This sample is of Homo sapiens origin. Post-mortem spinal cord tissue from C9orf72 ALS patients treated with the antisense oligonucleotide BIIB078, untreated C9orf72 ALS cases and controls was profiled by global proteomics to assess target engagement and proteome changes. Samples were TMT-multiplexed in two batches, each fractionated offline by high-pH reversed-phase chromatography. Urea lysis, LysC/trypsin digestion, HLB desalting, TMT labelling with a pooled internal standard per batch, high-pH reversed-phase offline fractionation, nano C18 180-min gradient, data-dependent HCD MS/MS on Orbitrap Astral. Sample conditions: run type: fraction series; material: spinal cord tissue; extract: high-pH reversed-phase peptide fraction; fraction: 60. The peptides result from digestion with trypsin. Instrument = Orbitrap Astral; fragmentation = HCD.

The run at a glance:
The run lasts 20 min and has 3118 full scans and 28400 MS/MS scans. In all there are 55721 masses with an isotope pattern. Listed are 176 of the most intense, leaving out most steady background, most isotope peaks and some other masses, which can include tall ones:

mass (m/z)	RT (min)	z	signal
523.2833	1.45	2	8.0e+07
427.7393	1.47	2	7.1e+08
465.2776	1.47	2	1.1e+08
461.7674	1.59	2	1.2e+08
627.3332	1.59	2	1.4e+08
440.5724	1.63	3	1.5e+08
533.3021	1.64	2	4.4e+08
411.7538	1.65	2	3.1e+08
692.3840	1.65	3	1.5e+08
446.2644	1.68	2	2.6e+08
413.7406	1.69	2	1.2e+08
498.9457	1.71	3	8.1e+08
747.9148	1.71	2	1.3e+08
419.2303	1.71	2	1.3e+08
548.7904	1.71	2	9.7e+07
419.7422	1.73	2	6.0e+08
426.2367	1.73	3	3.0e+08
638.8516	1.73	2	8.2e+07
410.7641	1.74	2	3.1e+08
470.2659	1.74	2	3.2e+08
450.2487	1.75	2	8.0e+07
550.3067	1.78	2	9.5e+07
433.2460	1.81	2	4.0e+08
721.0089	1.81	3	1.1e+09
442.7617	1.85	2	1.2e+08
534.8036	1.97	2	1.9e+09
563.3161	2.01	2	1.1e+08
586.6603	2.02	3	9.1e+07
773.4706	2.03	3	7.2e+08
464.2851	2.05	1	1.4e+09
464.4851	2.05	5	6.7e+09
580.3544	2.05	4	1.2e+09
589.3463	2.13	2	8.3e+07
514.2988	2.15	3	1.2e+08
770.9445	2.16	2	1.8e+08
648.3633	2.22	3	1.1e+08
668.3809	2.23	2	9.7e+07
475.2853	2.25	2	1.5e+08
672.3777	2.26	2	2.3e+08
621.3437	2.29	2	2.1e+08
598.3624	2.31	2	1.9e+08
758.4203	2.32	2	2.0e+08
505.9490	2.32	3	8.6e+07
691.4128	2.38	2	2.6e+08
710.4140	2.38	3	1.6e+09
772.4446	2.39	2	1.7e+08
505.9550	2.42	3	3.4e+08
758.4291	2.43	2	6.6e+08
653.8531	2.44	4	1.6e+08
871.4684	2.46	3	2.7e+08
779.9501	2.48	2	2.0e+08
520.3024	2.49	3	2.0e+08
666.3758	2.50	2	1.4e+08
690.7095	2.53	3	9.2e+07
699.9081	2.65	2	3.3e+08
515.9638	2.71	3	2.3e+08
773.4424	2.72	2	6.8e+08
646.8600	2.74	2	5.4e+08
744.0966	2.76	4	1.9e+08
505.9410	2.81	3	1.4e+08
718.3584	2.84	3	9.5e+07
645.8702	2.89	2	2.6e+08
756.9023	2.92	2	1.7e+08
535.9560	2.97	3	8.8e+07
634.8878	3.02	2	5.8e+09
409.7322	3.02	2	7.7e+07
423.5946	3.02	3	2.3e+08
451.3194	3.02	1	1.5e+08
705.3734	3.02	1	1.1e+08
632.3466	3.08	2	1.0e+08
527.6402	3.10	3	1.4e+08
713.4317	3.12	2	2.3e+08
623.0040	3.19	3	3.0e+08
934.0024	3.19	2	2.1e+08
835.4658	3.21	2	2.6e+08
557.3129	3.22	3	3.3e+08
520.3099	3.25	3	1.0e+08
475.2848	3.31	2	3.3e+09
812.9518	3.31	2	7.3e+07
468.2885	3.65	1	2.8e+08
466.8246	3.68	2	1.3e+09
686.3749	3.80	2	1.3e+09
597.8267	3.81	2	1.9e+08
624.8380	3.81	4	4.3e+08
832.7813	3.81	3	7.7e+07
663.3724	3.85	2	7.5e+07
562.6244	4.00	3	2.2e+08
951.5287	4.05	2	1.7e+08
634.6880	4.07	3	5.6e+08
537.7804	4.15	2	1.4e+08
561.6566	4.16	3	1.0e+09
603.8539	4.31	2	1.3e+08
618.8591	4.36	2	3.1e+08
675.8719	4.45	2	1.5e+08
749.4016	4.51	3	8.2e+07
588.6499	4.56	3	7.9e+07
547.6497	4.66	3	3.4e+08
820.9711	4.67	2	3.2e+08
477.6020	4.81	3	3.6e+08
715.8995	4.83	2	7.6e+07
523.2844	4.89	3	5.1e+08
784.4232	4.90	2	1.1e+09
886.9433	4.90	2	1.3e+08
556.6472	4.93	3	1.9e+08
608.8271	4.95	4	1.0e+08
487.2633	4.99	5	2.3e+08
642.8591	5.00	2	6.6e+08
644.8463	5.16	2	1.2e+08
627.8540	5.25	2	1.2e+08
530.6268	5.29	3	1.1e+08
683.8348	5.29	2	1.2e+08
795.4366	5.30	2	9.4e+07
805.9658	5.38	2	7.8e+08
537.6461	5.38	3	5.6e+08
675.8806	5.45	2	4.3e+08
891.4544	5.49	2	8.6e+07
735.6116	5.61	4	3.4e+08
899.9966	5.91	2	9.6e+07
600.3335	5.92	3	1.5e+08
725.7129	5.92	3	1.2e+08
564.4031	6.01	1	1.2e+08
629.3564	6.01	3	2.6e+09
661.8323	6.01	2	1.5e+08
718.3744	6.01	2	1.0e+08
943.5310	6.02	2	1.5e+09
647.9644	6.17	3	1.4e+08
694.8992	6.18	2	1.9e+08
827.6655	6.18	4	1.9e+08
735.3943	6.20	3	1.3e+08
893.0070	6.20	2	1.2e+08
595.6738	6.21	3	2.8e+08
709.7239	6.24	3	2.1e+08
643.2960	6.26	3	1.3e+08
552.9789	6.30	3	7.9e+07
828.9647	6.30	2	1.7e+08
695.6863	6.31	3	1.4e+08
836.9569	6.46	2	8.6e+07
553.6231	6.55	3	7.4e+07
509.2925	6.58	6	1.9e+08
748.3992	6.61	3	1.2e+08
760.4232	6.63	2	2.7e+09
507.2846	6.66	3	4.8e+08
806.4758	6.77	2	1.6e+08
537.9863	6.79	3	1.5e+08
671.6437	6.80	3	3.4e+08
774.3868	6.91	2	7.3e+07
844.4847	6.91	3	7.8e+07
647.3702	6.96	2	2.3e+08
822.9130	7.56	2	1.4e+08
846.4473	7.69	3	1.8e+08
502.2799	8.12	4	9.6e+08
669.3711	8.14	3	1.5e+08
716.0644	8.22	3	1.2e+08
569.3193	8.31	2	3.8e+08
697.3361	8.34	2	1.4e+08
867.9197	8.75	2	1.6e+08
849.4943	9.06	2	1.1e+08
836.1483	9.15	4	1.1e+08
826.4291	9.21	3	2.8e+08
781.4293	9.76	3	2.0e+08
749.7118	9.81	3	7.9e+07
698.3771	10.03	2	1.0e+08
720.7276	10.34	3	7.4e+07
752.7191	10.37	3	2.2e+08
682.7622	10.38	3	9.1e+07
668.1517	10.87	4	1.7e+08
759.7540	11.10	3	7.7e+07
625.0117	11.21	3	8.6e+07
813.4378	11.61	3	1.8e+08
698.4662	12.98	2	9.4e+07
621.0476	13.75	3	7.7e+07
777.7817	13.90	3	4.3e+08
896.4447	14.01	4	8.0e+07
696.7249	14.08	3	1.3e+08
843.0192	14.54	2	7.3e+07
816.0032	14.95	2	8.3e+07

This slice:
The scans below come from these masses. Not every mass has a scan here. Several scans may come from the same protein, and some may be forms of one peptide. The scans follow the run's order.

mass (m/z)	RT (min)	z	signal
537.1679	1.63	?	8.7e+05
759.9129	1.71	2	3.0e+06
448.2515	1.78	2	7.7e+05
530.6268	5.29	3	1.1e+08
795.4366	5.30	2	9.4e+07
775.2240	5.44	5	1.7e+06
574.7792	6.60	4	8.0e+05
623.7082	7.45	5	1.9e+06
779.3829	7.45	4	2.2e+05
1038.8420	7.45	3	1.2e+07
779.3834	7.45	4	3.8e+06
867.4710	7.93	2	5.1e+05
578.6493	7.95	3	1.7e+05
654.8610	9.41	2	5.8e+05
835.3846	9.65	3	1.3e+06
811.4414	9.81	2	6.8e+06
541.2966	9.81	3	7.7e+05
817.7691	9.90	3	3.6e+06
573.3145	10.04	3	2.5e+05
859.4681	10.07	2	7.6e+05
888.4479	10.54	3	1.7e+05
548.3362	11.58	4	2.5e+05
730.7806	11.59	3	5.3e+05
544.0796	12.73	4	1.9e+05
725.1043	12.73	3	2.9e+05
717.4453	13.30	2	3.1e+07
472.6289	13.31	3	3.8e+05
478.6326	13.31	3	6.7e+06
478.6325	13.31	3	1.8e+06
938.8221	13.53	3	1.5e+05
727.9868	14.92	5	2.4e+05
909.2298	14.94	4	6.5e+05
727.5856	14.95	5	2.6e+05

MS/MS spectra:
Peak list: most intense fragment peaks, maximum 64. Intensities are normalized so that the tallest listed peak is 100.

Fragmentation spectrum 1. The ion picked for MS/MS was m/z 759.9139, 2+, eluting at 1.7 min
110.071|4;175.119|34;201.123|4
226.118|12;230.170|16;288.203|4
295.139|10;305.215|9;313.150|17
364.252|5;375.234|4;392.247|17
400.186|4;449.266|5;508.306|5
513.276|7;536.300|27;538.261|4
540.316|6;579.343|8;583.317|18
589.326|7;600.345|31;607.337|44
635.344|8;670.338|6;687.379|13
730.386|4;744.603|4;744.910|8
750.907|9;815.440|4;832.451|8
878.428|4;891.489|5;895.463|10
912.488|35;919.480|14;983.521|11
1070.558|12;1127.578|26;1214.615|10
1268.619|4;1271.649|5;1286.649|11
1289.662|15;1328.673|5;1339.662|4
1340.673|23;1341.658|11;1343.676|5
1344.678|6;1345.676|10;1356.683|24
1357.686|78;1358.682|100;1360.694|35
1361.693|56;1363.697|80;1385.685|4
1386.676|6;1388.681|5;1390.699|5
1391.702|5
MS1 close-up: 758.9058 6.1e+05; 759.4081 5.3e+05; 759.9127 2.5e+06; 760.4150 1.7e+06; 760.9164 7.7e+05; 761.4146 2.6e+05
Sequence: [TMTpro]-SGSAPQSPGASIR (99%)
Annotated peaks: 607.337 [b4], 912.488 [y9], 175.119 [y1], 600.345 [y6], 536.300 [b3], 1127.578 [y12], 583.317 [y6-17], 392.247 [b1], 313.150 [PQS internal], 919.480 [b7], 687.379 [y7], 226.118 [PGA internal], 1070.558 [y11], 983.521 [y10], 295.139 [PQS-18 internal], 895.463 [y9-17], 750.907 [prec-18^2], 305.215 [tag ion], 579.343 [a4], 832.451 [b6], 589.326 [b4-18], 364.252 [a1], 449.266 [b2], 891.489 [a7], 508.306 [a3], 538.261 [PQSPGA internal], 288.203 [y2], 375.234 [y3], 815.440 [y8]

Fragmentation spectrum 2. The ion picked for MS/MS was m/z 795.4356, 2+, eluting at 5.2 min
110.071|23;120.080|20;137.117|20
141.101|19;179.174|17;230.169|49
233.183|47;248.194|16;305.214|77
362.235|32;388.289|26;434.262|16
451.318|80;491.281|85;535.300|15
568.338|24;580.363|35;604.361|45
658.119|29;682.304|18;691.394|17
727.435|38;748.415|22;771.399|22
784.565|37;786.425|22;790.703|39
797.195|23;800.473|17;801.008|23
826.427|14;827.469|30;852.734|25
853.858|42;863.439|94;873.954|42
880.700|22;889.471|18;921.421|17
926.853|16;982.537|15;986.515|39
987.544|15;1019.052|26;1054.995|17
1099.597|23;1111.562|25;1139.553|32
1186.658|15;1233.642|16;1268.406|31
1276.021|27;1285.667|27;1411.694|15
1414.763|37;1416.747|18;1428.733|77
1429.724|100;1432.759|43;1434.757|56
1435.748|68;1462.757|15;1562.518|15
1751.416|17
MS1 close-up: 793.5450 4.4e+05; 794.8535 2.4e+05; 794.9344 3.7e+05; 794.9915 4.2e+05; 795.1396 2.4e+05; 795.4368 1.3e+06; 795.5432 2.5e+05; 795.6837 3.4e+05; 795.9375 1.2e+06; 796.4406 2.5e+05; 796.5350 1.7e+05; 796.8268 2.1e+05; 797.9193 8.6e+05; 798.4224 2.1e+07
Sequence: [TMTpro]-GELSGDFEK[TMTpro] (99%)
Annotated peaks: 863.439 [b6], 491.281 [b2], 451.318 [y1], 305.214 [tag ion], 604.361 [b3], 986.515 [y6], 727.435 [y3], 580.363 [y2], 362.235 [b1], 1139.553 [b8], 1111.562 [a8], 1099.597 [y7], 748.415 [b5], 786.425 [prec-18^2], 120.080 [imm(F)], 691.394 [b4]

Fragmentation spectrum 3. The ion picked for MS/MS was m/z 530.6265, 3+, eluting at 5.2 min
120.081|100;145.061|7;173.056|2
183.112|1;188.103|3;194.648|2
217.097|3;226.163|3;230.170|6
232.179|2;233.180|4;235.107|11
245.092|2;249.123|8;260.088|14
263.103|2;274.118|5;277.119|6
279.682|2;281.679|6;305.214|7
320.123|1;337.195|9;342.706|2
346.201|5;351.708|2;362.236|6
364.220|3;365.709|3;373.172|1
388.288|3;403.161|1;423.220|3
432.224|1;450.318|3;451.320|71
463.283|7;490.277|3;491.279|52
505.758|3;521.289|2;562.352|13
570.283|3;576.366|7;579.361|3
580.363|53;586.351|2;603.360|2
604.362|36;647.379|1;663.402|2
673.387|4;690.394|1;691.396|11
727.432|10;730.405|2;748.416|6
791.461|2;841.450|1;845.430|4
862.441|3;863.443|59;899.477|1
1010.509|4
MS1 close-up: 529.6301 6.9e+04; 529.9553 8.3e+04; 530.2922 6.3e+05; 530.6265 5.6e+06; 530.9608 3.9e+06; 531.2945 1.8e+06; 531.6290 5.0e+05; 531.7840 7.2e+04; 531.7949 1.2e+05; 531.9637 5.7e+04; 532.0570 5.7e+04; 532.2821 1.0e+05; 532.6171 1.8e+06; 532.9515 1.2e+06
The same neutral mass as scan 2, in a different charge state and at about the same time. The peaks in common include scan 2's b2, b3, b4, b5, b6, y1, y2 and y3.
Sequence: [TMTpro]-GELSGDFEK[TMTpro] (99%)
Annotated peaks: 120.081 [imm(F)], 451.320 [y1], 863.443 [b6], 580.363 [y2], 491.279 [b2], 604.362 [b3], 260.088 [SGD internal], 562.352 [y2-18], 235.107 [DF-28 internal], 691.396 [b4], 727.432 [y3], 249.123 [FE-28 internal], 576.366 [a3], 145.061 [SG internal], 305.214 [tag ion], 463.283 [a2], 748.416 [b5], 277.119 [FE internal], 281.679 [y2-18^2], 362.236 [b1], 673.387 [b4-18], 1010.509 [b7], 845.430 [b6-18], 364.220 [y3^2], 226.163 [y1^2], 263.103 [DF internal], 730.405 [b5-18], 663.402 [a4], 173.056 [GD internal], 586.351 [b3-18], 899.477 [y5], 320.123 [GDF internal], 373.172 [LSGD internal]

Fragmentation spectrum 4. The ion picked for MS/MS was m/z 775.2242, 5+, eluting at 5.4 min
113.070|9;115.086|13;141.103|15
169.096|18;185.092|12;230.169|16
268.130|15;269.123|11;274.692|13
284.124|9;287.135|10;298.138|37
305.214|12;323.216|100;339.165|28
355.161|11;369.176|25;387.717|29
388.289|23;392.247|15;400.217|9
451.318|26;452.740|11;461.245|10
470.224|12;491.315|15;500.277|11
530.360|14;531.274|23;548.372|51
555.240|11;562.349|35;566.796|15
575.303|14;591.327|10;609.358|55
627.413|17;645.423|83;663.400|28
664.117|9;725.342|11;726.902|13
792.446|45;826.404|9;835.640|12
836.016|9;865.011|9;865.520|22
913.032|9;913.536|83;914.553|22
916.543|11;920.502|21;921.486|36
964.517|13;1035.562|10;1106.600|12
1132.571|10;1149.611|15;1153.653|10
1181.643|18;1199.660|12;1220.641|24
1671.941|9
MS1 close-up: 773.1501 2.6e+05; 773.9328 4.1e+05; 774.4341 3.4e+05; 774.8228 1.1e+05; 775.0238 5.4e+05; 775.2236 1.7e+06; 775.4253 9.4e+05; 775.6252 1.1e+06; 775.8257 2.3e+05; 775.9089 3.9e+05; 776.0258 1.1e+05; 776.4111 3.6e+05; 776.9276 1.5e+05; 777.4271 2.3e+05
Sequence: [TMTpro]-SVATEERAAPSTAPAEATPPK[TMTpro]PGEAEAPPK[TMTpro] via the M+2 peak (90%)
Annotated peaks: 323.216 [y3^2], 645.423 [y3], 913.536 [y12^2], 609.358 [y12^3], 548.372 [y2], 792.446 [b5], 298.138 [PAE internal], 921.486 [b6], 562.349 [b3], 663.400 [b4], 451.318 [y1], 369.176 [APAE internal], 865.520 [y11^2 iso1], 1181.643 [y9-18], 169.096 [AP internal], 627.413 [y3-18], 141.103 [AP-28 internal], 491.315 [b2], 392.247 [b1], 530.360 [y2-18], 274.692 [y2^2], 1199.660 [y9], 470.224 [PAEAT internal], 305.214 [tag ion], 185.092 [PS internal], 355.161 [PGEA internal], 916.543 [y6], 555.240 [PGEAEA internal], 591.327 [y9-18^2], 284.124 [PGE internal], 865.011 [y11^2]

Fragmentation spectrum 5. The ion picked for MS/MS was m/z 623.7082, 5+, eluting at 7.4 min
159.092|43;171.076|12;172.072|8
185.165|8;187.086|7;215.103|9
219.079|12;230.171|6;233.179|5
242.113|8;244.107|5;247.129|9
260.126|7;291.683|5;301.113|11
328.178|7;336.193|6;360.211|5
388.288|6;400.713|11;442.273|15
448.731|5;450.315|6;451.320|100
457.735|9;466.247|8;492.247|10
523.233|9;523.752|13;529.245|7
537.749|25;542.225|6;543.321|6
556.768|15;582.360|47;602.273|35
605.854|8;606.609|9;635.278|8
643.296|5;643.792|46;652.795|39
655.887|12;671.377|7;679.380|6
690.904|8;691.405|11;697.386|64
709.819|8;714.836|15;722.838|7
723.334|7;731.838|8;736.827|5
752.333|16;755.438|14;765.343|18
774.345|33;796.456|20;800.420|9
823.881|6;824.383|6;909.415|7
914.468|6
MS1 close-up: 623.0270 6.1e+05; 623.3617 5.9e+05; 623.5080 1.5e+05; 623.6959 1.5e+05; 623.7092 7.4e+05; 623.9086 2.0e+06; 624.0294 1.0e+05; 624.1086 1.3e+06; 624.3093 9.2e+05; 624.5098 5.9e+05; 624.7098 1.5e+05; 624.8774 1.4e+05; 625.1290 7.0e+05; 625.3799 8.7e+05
Sequence: [TMTpro]-HTQENC[Carbamidomethyl]ETWGVNGETGTLVDMK[TMTpro] (99%)
Annotated peaks: 451.320 [y1], 697.386 [y3], 582.360 [y2], 643.792 [b8-18^2], 159.092 [imm(W)], 652.795 [b8^2], 602.273 [b7^2], 774.345 [b10^2], 537.749 [b6^2], 796.456 [y4], 765.343 [b10-18^2], 442.273 [b1], 400.713 [b4^2], 301.113 [NGE internal], 800.420 [b4], 215.103 [VD internal], 457.735 [b5^2], 172.072 [NG internal], 671.377 [b3], 909.415 [b13^2], 336.193 [b3^2], 824.383 [b11^2 iso1], 914.468 [b5], 679.380 [y3-18], 543.321 [b2], 823.881 [b11^2], 291.683 [y2^2], 736.827 [b9-18^2], 244.107 [WG internal], 448.731 [b5-18^2]

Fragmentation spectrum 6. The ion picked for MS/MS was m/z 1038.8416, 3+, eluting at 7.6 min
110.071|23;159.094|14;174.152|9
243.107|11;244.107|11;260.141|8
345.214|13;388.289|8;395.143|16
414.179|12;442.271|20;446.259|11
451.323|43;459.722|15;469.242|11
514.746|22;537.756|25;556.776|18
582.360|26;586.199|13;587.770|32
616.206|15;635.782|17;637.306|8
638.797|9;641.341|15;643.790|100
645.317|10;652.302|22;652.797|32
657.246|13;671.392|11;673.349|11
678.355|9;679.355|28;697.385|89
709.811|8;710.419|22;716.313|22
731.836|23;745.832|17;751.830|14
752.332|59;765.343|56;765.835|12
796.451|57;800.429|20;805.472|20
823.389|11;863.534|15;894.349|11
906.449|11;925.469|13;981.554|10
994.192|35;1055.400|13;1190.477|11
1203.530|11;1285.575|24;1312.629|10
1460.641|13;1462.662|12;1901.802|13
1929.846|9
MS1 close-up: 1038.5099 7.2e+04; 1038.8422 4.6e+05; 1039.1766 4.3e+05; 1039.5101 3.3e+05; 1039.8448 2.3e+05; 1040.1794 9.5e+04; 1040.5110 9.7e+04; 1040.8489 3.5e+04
Same neutral mass as scan 5, in a different charge state and at about the same time. Shared peaks include scan 5's b3, b4, b6^2, b8^2, y1, y2, y3 and y4.
Sequence: [TMTpro]-HTQENC[Carbamidomethyl]ETWGVNGETGTLVDMK[TMTpro] (99%)
Annotated peaks: 643.790 [b8-18^2], 697.385 [y3], 796.451 [y4], 765.343 [b10-18^2], 451.323 [y1], 652.797 [b8^2], 582.360 [y2], 537.756 [b6^2], 110.071 [imm(H)], 800.429 [b4], 442.271 [b1], 745.832 [b9^2], 159.094 [imm(W)], 765.835 [b10-17^2], 671.392 [b3], 244.107 [WG internal], 1203.530 [b7], 1929.846 [b14-17]

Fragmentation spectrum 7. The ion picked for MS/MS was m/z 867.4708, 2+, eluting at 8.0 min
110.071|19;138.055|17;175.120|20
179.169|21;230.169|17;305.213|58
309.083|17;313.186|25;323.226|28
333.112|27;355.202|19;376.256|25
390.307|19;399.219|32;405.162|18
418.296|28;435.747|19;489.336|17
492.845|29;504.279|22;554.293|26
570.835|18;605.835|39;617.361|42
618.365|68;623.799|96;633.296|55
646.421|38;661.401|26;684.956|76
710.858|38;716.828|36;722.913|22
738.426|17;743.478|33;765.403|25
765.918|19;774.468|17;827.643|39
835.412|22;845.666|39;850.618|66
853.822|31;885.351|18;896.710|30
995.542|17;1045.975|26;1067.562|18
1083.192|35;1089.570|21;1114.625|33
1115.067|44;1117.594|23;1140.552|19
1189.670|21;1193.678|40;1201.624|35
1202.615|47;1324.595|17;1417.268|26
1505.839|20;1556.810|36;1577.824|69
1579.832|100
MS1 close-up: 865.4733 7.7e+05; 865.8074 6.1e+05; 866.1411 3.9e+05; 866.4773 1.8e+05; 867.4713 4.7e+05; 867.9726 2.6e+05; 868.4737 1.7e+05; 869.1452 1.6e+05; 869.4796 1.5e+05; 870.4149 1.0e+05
Sequence: [TMTpro]-LDLQNNDISELR (90%)
Annotated peaks: 305.213 [tag ion], 617.361 [y5], 646.421 [b3], 1201.624 [y10], 418.296 [b1], 1117.594 [b7], 504.279 [y4], 175.120 [y1], 390.307 [a1], 774.468 [b4]

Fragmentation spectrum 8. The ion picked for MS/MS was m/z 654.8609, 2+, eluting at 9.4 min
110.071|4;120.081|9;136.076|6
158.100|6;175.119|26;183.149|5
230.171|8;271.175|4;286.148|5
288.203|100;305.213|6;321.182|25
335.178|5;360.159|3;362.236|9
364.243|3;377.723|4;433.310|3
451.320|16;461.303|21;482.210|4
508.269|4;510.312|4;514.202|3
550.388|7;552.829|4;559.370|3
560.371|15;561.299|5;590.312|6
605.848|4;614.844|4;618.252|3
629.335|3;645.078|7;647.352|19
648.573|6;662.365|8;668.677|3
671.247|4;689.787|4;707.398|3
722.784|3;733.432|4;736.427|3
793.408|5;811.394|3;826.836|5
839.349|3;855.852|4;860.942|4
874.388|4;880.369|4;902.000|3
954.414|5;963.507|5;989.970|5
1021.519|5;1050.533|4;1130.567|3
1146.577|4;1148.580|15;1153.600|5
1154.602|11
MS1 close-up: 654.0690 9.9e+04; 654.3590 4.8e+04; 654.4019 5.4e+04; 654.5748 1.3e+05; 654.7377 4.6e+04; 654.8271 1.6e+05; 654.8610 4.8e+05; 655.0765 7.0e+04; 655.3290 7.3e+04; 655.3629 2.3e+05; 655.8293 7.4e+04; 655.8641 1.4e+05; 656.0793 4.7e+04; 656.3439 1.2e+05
Sequence: [TMTpro]-ELDMLDIR (85%) or [TMTpro]-EIDMLDIR (10%)
Annotated peaks for the first candidate: 288.203 [y2], 175.119 [y1], 647.352 [y5], 662.365 [b3], 305.213 [tag ion], 1021.519 [b6], 793.408 [b4], 271.175 [y2-17], 360.159 [LDM internal]

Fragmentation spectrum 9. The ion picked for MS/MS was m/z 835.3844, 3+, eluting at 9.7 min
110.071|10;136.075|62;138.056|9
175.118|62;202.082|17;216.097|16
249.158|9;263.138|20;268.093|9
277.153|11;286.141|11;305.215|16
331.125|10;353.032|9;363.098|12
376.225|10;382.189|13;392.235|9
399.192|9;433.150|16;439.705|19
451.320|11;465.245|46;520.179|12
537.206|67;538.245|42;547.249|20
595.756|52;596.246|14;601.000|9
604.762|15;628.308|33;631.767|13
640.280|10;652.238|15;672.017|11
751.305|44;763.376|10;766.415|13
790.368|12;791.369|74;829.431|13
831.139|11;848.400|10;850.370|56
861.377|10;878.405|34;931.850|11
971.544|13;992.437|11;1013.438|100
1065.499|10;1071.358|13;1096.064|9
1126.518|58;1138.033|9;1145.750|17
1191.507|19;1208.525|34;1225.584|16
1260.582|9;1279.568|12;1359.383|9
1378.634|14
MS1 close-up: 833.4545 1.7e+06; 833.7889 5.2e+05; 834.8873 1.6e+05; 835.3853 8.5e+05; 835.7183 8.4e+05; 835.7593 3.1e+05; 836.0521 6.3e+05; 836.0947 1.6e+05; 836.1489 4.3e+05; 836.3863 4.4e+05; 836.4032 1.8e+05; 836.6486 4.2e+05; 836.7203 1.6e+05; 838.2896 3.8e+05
Sequence: [TMTpro]-C[Carbamidomethyl]YYSNTDAVIYVVDSC[Carbamidomethyl]DR (99%)
Annotated peaks: 1013.438 [y8], 791.369 [b3], 537.206 [y4], 136.075 [imm(Y)], 175.118 [y1], 1126.518 [y9], 850.370 [y7], 465.245 [b1], 751.305 [y6], 1208.525 [b7], 878.405 [b4], 628.308 [b2], 263.138 [YV internal], 1191.507 [b7-17], 202.082 [SN internal], 1225.584 [y10], 305.215 [tag ion], 216.097 [NT internal], 433.150 [y3-17], 652.238 [y5], 1378.634 [b9], 1279.568 [b8], 520.179 [y4-17], 363.098 [DSC[Carbamidomethyl] internal], 992.437 [b5], 286.141 [DAV internal], 277.153 [IY internal], 376.225 [VIY internal], 331.125 [NTD internal], 763.376 [a3], 848.400 [y15-18^2], 249.158 [IY-28 internal]

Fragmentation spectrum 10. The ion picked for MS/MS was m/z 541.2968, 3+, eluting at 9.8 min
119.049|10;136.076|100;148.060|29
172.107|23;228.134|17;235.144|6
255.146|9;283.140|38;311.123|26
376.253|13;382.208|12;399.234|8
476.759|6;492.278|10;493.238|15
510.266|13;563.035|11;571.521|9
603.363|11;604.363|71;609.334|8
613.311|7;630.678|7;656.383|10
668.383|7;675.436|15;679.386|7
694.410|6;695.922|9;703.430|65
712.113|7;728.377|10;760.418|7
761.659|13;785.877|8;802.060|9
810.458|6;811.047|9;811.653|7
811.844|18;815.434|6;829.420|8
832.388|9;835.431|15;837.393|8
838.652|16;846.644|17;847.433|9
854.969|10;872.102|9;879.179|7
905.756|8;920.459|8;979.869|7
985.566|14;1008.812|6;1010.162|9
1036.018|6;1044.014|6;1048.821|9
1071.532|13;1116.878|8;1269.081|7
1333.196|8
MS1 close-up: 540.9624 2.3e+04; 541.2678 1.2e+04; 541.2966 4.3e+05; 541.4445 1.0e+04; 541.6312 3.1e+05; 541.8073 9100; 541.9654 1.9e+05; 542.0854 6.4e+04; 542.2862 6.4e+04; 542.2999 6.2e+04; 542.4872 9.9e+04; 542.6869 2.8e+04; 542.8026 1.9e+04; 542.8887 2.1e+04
Sequence: [TMTpro]-AIDVPGQVQVYE (99%)
Annotated peaks: 136.076 [imm(Y)], 604.363 [b3], 703.430 [b4], 283.140 [PGQ internal], 148.060 [y1], 311.123 [y2], 675.436 [a4], 985.566 [b7], 376.253 [b1], 510.266 [PGQVQ internal], 382.208 [VPGQ internal], 609.334 [PGQVQV internal]

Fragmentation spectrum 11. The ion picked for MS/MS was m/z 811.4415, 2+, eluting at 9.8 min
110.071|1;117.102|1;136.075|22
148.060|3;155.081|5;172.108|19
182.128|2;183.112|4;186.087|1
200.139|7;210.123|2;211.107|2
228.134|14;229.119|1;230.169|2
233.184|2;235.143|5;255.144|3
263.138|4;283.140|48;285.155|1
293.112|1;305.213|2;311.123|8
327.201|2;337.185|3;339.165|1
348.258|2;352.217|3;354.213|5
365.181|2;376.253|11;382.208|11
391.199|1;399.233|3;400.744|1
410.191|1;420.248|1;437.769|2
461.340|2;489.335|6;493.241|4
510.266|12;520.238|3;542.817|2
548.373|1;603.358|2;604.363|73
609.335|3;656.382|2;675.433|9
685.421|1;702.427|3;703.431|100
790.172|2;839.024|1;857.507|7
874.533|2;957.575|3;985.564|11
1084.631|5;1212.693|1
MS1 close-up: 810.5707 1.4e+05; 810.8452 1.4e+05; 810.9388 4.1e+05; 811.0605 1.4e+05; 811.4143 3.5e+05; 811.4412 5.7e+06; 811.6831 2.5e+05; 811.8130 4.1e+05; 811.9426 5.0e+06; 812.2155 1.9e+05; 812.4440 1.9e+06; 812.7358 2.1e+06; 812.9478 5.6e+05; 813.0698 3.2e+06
Same neutral mass as scan 10, in a different charge state and at about the same time. The peaks in common include that scan's b1, b3, b4, b7, y1 and y2.
Sequence: [TMTpro]-AIDVPGQVQVYE (99%)
Annotated peaks: 703.431 [b4], 604.363 [b3], 283.140 [PGQ internal], 136.075 [imm(Y)], 228.134 [QV internal], 510.266 [PGQVQ internal], 985.564 [b7], 376.253 [b1], 382.208 [VPGQ internal], 675.433 [a4], 311.123 [y2], 200.139 [QV-28 internal], 857.507 [b6], 489.335 [b2], 235.143 [VY-28 internal], 1084.631 [b8], 155.081 [PG internal], 263.138 [VY internal], 957.575 [a7], 609.335 [PGQVQV internal], 148.060 [y1], 520.238 [y4-18], 305.213 [tag ion], 348.258 [a1], 327.201 [VQV internal], 461.340 [a2], 391.199 [QVY internal], 1212.693 [b9], 685.421 [b4-18], 229.119 [ID internal], 186.087 [GQ internal], 410.191 [y3], 285.155 [GQV internal], 293.112 [y2-18]

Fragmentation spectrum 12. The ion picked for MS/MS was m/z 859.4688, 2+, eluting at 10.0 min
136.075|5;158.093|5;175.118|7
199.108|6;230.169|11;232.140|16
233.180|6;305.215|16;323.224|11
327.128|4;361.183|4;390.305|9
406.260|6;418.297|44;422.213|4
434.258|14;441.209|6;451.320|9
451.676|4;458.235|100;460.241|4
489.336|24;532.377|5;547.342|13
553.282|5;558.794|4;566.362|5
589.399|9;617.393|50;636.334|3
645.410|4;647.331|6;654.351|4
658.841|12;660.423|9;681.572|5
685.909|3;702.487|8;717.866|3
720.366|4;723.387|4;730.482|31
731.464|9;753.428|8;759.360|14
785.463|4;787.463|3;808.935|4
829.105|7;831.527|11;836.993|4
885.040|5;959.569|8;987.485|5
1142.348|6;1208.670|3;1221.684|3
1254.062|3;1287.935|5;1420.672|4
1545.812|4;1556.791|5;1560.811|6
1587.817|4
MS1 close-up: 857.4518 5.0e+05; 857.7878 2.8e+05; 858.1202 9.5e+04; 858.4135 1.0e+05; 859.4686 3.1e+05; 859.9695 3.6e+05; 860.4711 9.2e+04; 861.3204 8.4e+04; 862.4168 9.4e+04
Sequence: [TMTpro]-ELLALDSVDPEGR (99%)
Annotated peaks: 458.235 [y4], 232.140 [y2], 305.215 [tag ion], 759.360 [y7], 434.258 [b1], 547.342 [b2], 660.423 [b3], 731.464 [b4], 959.569 [b6], 175.118 [y1], 406.260 [a1], 441.209 [y4-17], 158.093 [y1-17], 987.485 [y9], 361.183 [y3]

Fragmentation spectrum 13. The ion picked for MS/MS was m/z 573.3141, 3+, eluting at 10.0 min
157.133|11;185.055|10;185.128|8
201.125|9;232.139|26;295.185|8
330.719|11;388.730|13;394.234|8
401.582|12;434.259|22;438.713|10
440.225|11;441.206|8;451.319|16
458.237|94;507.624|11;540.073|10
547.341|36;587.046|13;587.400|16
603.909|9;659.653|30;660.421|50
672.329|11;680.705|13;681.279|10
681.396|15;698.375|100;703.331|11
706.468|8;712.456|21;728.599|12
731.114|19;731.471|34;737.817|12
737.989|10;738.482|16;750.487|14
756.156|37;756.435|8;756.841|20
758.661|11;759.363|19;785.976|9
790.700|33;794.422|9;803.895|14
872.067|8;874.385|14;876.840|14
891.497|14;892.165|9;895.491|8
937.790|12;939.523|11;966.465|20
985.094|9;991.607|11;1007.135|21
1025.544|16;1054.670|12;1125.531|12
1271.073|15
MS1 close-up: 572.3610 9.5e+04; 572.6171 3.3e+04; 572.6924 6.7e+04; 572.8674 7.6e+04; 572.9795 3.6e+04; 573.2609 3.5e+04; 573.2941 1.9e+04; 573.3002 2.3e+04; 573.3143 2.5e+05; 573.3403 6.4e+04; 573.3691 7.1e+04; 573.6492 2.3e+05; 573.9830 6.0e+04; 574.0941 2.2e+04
The same neutral mass as scan 12, at another charge and at about the same time. Shared peaks include that scan's b1, b2, b3, b4, y2, y4 and y7.
Sequence: [TMTpro]-ELLALDSVDPEGR (99%)
Annotated peaks: 458.237 [y4], 660.421 [b3], 547.341 [b2], 731.471 [b4], 232.139 [y2], 434.259 [b1], 759.363 [y7], 874.385 [y8], 440.225 [y4-18], 672.329 [y6], 441.206 [y4-17]

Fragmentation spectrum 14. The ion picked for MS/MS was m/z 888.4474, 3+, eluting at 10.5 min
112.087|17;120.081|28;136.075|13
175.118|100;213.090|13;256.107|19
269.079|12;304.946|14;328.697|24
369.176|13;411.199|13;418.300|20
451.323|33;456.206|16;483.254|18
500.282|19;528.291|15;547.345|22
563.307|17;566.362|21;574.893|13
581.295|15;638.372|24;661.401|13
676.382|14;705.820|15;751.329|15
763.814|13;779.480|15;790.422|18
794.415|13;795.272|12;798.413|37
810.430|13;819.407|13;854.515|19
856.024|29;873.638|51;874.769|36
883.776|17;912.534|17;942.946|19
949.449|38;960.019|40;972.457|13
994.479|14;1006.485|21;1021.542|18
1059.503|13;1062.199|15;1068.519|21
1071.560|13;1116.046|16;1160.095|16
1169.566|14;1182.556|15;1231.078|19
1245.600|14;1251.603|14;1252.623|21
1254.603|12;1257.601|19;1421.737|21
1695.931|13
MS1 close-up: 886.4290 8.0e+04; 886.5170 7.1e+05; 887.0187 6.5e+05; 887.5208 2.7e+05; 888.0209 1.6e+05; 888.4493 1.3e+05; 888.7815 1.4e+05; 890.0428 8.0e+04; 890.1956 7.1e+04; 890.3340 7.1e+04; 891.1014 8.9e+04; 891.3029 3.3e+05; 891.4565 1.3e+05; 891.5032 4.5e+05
Sequence: [TMTpro]-LEENYDNFYTVVTDRPLDR (99%)
Annotated peaks: 175.118 [y1], 798.413 [y13^2], 120.081 [imm(F)], 328.697 [y5^2], 638.372 [y5-18], 547.345 [b2], 1068.519 [b6], 418.300 [b1], 500.282 [y4], 790.422 [b4], 483.254 [y4-17], 112.087 [imm(R-17)], 1182.556 [b7], 676.382 [b3], 994.479 [y16^2], 136.075 [imm(Y)]

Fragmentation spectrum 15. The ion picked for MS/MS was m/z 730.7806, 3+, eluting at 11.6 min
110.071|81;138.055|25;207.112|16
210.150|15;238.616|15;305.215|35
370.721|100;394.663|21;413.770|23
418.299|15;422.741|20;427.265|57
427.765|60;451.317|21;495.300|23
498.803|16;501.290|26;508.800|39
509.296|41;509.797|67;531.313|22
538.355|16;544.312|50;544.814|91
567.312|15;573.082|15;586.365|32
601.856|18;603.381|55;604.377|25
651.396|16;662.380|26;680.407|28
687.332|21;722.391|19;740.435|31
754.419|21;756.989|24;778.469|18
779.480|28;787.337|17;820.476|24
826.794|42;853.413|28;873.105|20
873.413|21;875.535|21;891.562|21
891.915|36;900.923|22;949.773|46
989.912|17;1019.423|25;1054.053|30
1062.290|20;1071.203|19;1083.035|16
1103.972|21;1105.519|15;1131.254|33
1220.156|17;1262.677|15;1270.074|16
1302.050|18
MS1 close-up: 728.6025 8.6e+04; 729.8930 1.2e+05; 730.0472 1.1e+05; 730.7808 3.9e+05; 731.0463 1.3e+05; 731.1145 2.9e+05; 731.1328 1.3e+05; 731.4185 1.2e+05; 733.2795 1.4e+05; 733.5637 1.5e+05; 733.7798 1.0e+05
Sequence: [TMTpro]-GLQHLYALVLVNNK[TMTpro] (98%)
Annotated peaks: 370.721 [b4^2], 110.071 [imm(H)], 427.765 [b5^2 iso1], 427.265 [b5^2], 603.381 [b3], 544.312 [b7^2], 508.800 [b6^2], 305.215 [tag ion], 740.435 [b4], 662.380 [y3-17], 451.317 [y1], 891.562 [y5], 778.469 [y4]

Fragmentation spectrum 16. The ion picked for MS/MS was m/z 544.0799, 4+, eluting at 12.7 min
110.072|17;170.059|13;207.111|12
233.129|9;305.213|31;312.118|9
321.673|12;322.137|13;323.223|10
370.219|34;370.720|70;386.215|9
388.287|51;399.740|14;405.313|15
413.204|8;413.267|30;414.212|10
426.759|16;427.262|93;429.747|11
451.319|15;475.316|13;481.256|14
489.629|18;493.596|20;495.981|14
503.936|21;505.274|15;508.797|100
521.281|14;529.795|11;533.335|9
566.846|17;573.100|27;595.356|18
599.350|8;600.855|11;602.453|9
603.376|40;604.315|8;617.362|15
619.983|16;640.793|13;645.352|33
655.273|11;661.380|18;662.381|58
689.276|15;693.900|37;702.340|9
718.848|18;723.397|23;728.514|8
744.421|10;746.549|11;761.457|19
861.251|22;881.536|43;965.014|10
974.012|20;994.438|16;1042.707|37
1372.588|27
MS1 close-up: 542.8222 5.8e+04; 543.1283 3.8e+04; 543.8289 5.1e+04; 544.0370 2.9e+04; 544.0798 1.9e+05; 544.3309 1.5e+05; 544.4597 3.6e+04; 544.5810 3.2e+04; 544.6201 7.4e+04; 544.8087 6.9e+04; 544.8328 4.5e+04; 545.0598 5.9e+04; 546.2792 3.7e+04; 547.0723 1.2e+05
Sequence: [TMTpro]-GLQHLYALVLVN[Ammonia-loss]NK[TMTpro] (35%) or [TMTpro]-GLQHLYALVLVNN[Ammonia-loss]K[TMTpro] (35%) or something else (30%)
Annotated peaks for the first candidate: 508.797 [b6^2], 427.262 [b5^2], 370.720 [b4^2], 662.381 [y3], 603.376 [b3], 645.352 [y3-17], 305.213 [tag ion], 723.397 [b4-17], 761.457 [y4], 110.072 [imm(H)], 451.319 [y1], 475.316 [b2], 600.855 [b8^2], 744.421 [y4-17], 414.212 [HLY internal]

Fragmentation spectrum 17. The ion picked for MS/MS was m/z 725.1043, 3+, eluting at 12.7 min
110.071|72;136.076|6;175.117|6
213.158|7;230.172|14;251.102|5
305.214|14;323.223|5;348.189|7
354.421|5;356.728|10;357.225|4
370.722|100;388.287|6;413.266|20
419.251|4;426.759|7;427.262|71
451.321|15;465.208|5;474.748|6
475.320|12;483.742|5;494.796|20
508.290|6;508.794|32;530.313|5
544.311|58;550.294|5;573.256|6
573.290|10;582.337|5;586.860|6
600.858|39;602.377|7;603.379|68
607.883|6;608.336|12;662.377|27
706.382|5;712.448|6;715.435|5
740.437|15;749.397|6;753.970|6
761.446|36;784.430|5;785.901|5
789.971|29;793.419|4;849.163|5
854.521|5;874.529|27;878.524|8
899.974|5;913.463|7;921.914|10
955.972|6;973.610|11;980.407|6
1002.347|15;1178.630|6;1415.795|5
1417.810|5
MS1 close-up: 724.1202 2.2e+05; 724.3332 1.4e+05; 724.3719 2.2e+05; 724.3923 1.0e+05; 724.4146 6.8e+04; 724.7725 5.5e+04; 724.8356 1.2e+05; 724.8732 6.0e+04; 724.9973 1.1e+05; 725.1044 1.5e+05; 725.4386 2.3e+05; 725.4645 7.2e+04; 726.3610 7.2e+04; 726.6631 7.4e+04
Sequence: [TMTpro]-GLQHLYALVLVN[Ammonia-loss]NK[TMTpro] (35%) or [TMTpro]-GLQHLYALVLVNN[Ammonia-loss]K[TMTpro] (35%) or something else (30%)
Annotated peaks for the first candidate: 370.722 [b4^2], 110.071 [imm(H)], 427.262 [b5^2], 603.379 [b3], 544.311 [b7^2], 600.858 [b8^2], 761.446 [y4], 508.794 [b6^2], 874.529 [y5], 662.377 [y3], 451.321 [y1], 740.437 [b4], 305.214 [tag ion], 475.320 [b2], 973.610 [y6], 348.189 [LYA internal], 213.158 [LV internal], 136.076 [imm(Y)]

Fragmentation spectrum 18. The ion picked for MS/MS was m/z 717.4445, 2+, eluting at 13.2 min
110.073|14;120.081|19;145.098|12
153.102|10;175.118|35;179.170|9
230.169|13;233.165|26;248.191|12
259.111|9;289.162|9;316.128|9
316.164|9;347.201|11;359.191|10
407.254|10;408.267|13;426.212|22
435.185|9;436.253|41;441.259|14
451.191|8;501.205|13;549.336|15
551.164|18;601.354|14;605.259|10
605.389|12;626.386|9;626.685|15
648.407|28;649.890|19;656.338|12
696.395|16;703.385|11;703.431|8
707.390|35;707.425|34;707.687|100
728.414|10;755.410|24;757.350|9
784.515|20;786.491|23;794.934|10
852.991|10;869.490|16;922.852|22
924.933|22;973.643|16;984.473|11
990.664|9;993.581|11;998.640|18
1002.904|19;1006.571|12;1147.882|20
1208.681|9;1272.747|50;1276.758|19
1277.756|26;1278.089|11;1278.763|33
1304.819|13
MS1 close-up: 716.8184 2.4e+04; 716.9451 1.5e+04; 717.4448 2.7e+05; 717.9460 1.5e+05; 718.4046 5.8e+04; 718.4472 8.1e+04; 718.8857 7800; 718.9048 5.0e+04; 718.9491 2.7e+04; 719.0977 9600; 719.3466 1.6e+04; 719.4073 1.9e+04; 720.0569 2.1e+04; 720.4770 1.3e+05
Sequence: [TMTpro]-MLVVLLQGTR (99%)
Annotated peaks: 436.253 [b1], 175.118 [y1], 648.407 [b3], 786.491 [y7], 998.640 [y9], 973.643 [b6], 549.336 [b2], 408.267 [a1], 316.164 [y3-17]

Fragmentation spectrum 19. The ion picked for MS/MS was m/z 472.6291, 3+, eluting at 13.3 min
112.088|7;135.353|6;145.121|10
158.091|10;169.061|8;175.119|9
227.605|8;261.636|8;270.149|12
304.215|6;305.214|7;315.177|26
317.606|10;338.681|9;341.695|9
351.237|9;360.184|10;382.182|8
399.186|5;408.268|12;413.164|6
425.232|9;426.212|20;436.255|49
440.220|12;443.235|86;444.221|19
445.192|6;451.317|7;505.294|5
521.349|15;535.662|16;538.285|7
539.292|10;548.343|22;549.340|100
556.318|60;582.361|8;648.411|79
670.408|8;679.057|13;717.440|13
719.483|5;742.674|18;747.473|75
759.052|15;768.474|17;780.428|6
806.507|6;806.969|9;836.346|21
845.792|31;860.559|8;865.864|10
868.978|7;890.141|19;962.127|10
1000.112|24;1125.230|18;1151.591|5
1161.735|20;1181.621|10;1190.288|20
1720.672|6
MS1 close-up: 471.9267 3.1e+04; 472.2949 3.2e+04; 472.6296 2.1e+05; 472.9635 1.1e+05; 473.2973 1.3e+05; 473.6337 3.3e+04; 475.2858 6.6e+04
Relative to scan 18, the neutral mass is about 18.01 Da lighter. Shared peaks include that scan's b1, b2, b3 and y1. Moved by the same mass: scan 18's y7 to 768.474.
Sequence: [TMTpro]-MLVVLLQGT[Dehydrated]R (85%) or something else (15%)
Annotated peaks: 549.340 [b2], 443.235 [y4], 648.411 [b3], 747.473 [b4], 556.318 [y5], 436.255 [b1], 315.177 [y3], 426.212 [y4-17], 768.474 [y7], 521.349 [a2], 270.149 [y5-17^2], 158.091 [y3^2], 539.292 [y5-17], 175.119 [y1], 425.232 [y4-18], 860.559 [b5], 112.088 [imm(R-17)], 305.214 [tag ion], 719.483 [a4]

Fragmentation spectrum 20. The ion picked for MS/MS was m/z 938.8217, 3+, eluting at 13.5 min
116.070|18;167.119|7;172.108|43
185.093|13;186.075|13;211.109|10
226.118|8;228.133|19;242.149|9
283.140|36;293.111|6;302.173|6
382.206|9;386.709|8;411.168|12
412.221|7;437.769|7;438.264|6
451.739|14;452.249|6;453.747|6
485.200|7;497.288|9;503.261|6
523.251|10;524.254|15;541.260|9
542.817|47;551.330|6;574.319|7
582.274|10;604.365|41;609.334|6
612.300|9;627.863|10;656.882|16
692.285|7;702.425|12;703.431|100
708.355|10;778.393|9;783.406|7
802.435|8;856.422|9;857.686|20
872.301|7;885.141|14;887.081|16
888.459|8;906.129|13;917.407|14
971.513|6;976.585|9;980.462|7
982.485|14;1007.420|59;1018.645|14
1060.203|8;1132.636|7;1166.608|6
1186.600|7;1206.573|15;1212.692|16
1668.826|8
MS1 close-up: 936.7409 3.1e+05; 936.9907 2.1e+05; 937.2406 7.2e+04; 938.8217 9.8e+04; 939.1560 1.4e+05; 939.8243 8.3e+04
Relative to scan 11, the neutral mass is about 1192.57 Da heavier. Shared peaks include that scan's b3, b4 and b9.
Sequence: [TMTpro]-AIDVPGQVQVYELQPSNLEADQP (60%) or something else (40%)
Annotated peaks: 703.431 [b4], 604.365 [b3], 116.070 [y1], 1212.692 [b9], 226.118 [y2-18]

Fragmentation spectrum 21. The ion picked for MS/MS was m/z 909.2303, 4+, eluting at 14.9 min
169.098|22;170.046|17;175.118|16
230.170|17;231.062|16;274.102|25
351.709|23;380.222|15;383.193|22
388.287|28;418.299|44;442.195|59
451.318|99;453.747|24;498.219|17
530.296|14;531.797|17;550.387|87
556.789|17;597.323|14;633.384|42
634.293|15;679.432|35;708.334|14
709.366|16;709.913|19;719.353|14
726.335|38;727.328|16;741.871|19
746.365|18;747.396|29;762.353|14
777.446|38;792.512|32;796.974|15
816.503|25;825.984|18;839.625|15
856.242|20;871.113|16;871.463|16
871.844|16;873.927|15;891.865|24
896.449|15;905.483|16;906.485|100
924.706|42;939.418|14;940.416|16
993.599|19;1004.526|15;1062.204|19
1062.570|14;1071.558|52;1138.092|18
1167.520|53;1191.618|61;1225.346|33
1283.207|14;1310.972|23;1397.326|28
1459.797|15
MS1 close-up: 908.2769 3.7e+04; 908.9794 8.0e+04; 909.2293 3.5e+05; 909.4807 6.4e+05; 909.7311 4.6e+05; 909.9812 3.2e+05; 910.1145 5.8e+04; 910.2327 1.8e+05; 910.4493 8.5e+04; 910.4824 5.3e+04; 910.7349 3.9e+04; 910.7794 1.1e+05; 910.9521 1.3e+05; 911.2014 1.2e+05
Sequence: [TMTpro]-LSQSGEVGEPAGTDPGLDDLDVALSNLEVK[TMTpro] (90%)
Annotated peaks: 906.485 [b6], 451.318 [y1], 550.387 [y2], 1191.618 [b9], 442.195 [PAGTD internal], 418.299 [b1], 633.384 [b3], 777.446 [b5], 679.432 [y3], 792.512 [y4], 274.102 [SGE internal], 383.193 [VGEP internal], 993.599 [y6], 1138.092 [y19^2], 498.219 [PGLDD internal], 1062.570 [b8]

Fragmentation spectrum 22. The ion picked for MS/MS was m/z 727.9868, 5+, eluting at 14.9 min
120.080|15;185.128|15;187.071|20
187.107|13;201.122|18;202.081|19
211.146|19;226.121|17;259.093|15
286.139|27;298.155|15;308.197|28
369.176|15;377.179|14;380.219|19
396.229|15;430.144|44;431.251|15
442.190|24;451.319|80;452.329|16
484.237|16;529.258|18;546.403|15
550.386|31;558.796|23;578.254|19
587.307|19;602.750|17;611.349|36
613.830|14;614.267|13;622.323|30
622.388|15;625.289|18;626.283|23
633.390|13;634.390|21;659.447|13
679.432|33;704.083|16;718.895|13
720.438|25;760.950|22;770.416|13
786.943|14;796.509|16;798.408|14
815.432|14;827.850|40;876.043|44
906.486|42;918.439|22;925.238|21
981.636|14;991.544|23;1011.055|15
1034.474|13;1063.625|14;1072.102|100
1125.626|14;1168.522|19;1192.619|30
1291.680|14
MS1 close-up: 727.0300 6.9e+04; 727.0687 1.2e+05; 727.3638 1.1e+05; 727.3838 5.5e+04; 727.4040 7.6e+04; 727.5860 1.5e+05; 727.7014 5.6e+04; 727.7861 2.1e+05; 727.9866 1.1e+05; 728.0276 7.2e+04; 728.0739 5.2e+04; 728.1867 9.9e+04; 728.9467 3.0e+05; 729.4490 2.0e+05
Sequence: [TMTpro]-LSQSGEVGEPAGTDPGLDDLDVALSNLEVK[TMTpro] via the M+2 peak (60%) or something else (40%)
Annotated peaks: 451.319 [y1], 906.486 [b6], 679.432 [y3], 550.386 [y2], 634.390 [b3 iso1], 633.390 [b3]

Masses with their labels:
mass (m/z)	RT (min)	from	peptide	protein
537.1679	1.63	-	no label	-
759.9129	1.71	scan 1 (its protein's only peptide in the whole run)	[TMTpro]-SGSAPQSPGASIR	NEO1 (rests on one peptide)
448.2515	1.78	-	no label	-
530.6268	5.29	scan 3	[TMTpro]-GELSGDFEK[TMTpro]	ANXA6
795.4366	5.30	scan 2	[TMTpro]-GELSGDFEK[TMTpro]	ANXA6
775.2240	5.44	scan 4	[TMTpro]-SVATEERAAPSTAPAEATPPK[TMTpro]PGEAEAPPK[TMTpro] via the M+2 peak	BAG3
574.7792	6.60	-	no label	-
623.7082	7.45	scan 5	[TMTpro]-HTQENC[Carbamidomethyl]ETWGVNGETGTLVDMK[TMTpro]	CCT3
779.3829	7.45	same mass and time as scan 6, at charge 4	[TMTpro]-HTQENC[Carbamidomethyl]ETWGVNGETGTLVDMK[TMTpro]	CCT3
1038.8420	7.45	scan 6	[TMTpro]-HTQENC[Carbamidomethyl]ETWGVNGETGTLVDMK[TMTpro]	CCT3
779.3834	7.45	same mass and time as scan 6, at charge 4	[TMTpro]-HTQENC[Carbamidomethyl]ETWGVNGETGTLVDMK[TMTpro]	CCT3
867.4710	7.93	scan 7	[TMTpro]-LDLQNNDISELR	BGN
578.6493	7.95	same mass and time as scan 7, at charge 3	[TMTpro]-LDLQNNDISELR	BGN
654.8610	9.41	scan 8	[TMTpro]-ELDMLDIR	ANXA6 (or a close relative)
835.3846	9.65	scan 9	[TMTpro]-C[Carbamidomethyl]YYSNTDAVIYVVDSC[Carbamidomethyl]DR	ARL1
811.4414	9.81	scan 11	[TMTpro]-AIDVPGQVQVYE	BAG3
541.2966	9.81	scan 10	[TMTpro]-AIDVPGQVQVYE	BAG3
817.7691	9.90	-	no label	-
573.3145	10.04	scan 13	[TMTpro]-ELLALDSVDPEGR	BAG3
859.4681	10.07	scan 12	[TMTpro]-ELLALDSVDPEGR	BAG3
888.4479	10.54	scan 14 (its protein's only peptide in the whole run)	[TMTpro]-LEENYDNFYTVVTDRPLDR	PCDH17 (rests on one peptide)
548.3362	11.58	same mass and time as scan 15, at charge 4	[TMTpro]-GLQHLYALVLVNNK[TMTpro]	BGN
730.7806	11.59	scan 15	[TMTpro]-GLQHLYALVLVNNK[TMTpro]	BGN
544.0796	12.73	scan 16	[TMTpro]-GLQHLYALVLVN[Ammonia-loss]NK[TMTpro] (only a guess)	BGN, if the peptide is right
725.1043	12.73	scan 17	[TMTpro]-GLQHLYALVLVN[Ammonia-loss]NK[TMTpro] (only a guess)	BGN, if the peptide is right
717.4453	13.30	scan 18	[TMTpro]-MLVVLLQGTR	ANXA6
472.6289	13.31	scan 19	[TMTpro]-MLVVLLQGT[Dehydrated]R	ANXA6
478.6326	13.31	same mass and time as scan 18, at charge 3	[TMTpro]-MLVVLLQGTR	ANXA6
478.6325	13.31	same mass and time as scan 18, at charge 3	[TMTpro]-MLVVLLQGTR	ANXA6
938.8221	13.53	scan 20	[TMTpro]-AIDVPGQVQVYELQPSNLEADQP (uncertain)	BAG3, if the peptide is right
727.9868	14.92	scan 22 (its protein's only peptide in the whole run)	[TMTpro]-LSQSGEVGEPAGTDPGLDDLDVALSNLEVK[TMTpro] via the M+2 peak (uncertain)	FERMT3, if the peptide is right (rests on one peptide)
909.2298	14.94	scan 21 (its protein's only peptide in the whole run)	[TMTpro]-LSQSGEVGEPAGTDPGLDDLDVALSNLEVK[TMTpro]	FERMT3 (rests on one peptide)
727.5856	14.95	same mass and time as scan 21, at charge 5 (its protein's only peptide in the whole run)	[TMTpro]-LSQSGEVGEPAGTDPGLDDLDVALSNLEVK[TMTpro]	FERMT3 (rests on one peptide)

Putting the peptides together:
- Scans 2, 3, 8, 18 and 19: 3 peptides of Annexin A6 (ANXA6, P08133). These scans cover residues 157-166, 232-240 and 283-290 of its 673 residues. 1 of the peptides could also come from a close relative.
- Scans 4, 10, 11, 12 and 13: 3 peptides of BAG family molecular chaperone regulator 3 (BAG3, O95817). These scans cover residues 389-418, 461-473 and 498-509 of its 575 residues. Scan 20 may belong here too.
- Scans 7 and 15: 2 peptides of Biglycan (BGN, P21810). These scans cover residues 95-106 and 112-125 of its 368 residues. Scans 16 and 17 may belong here too.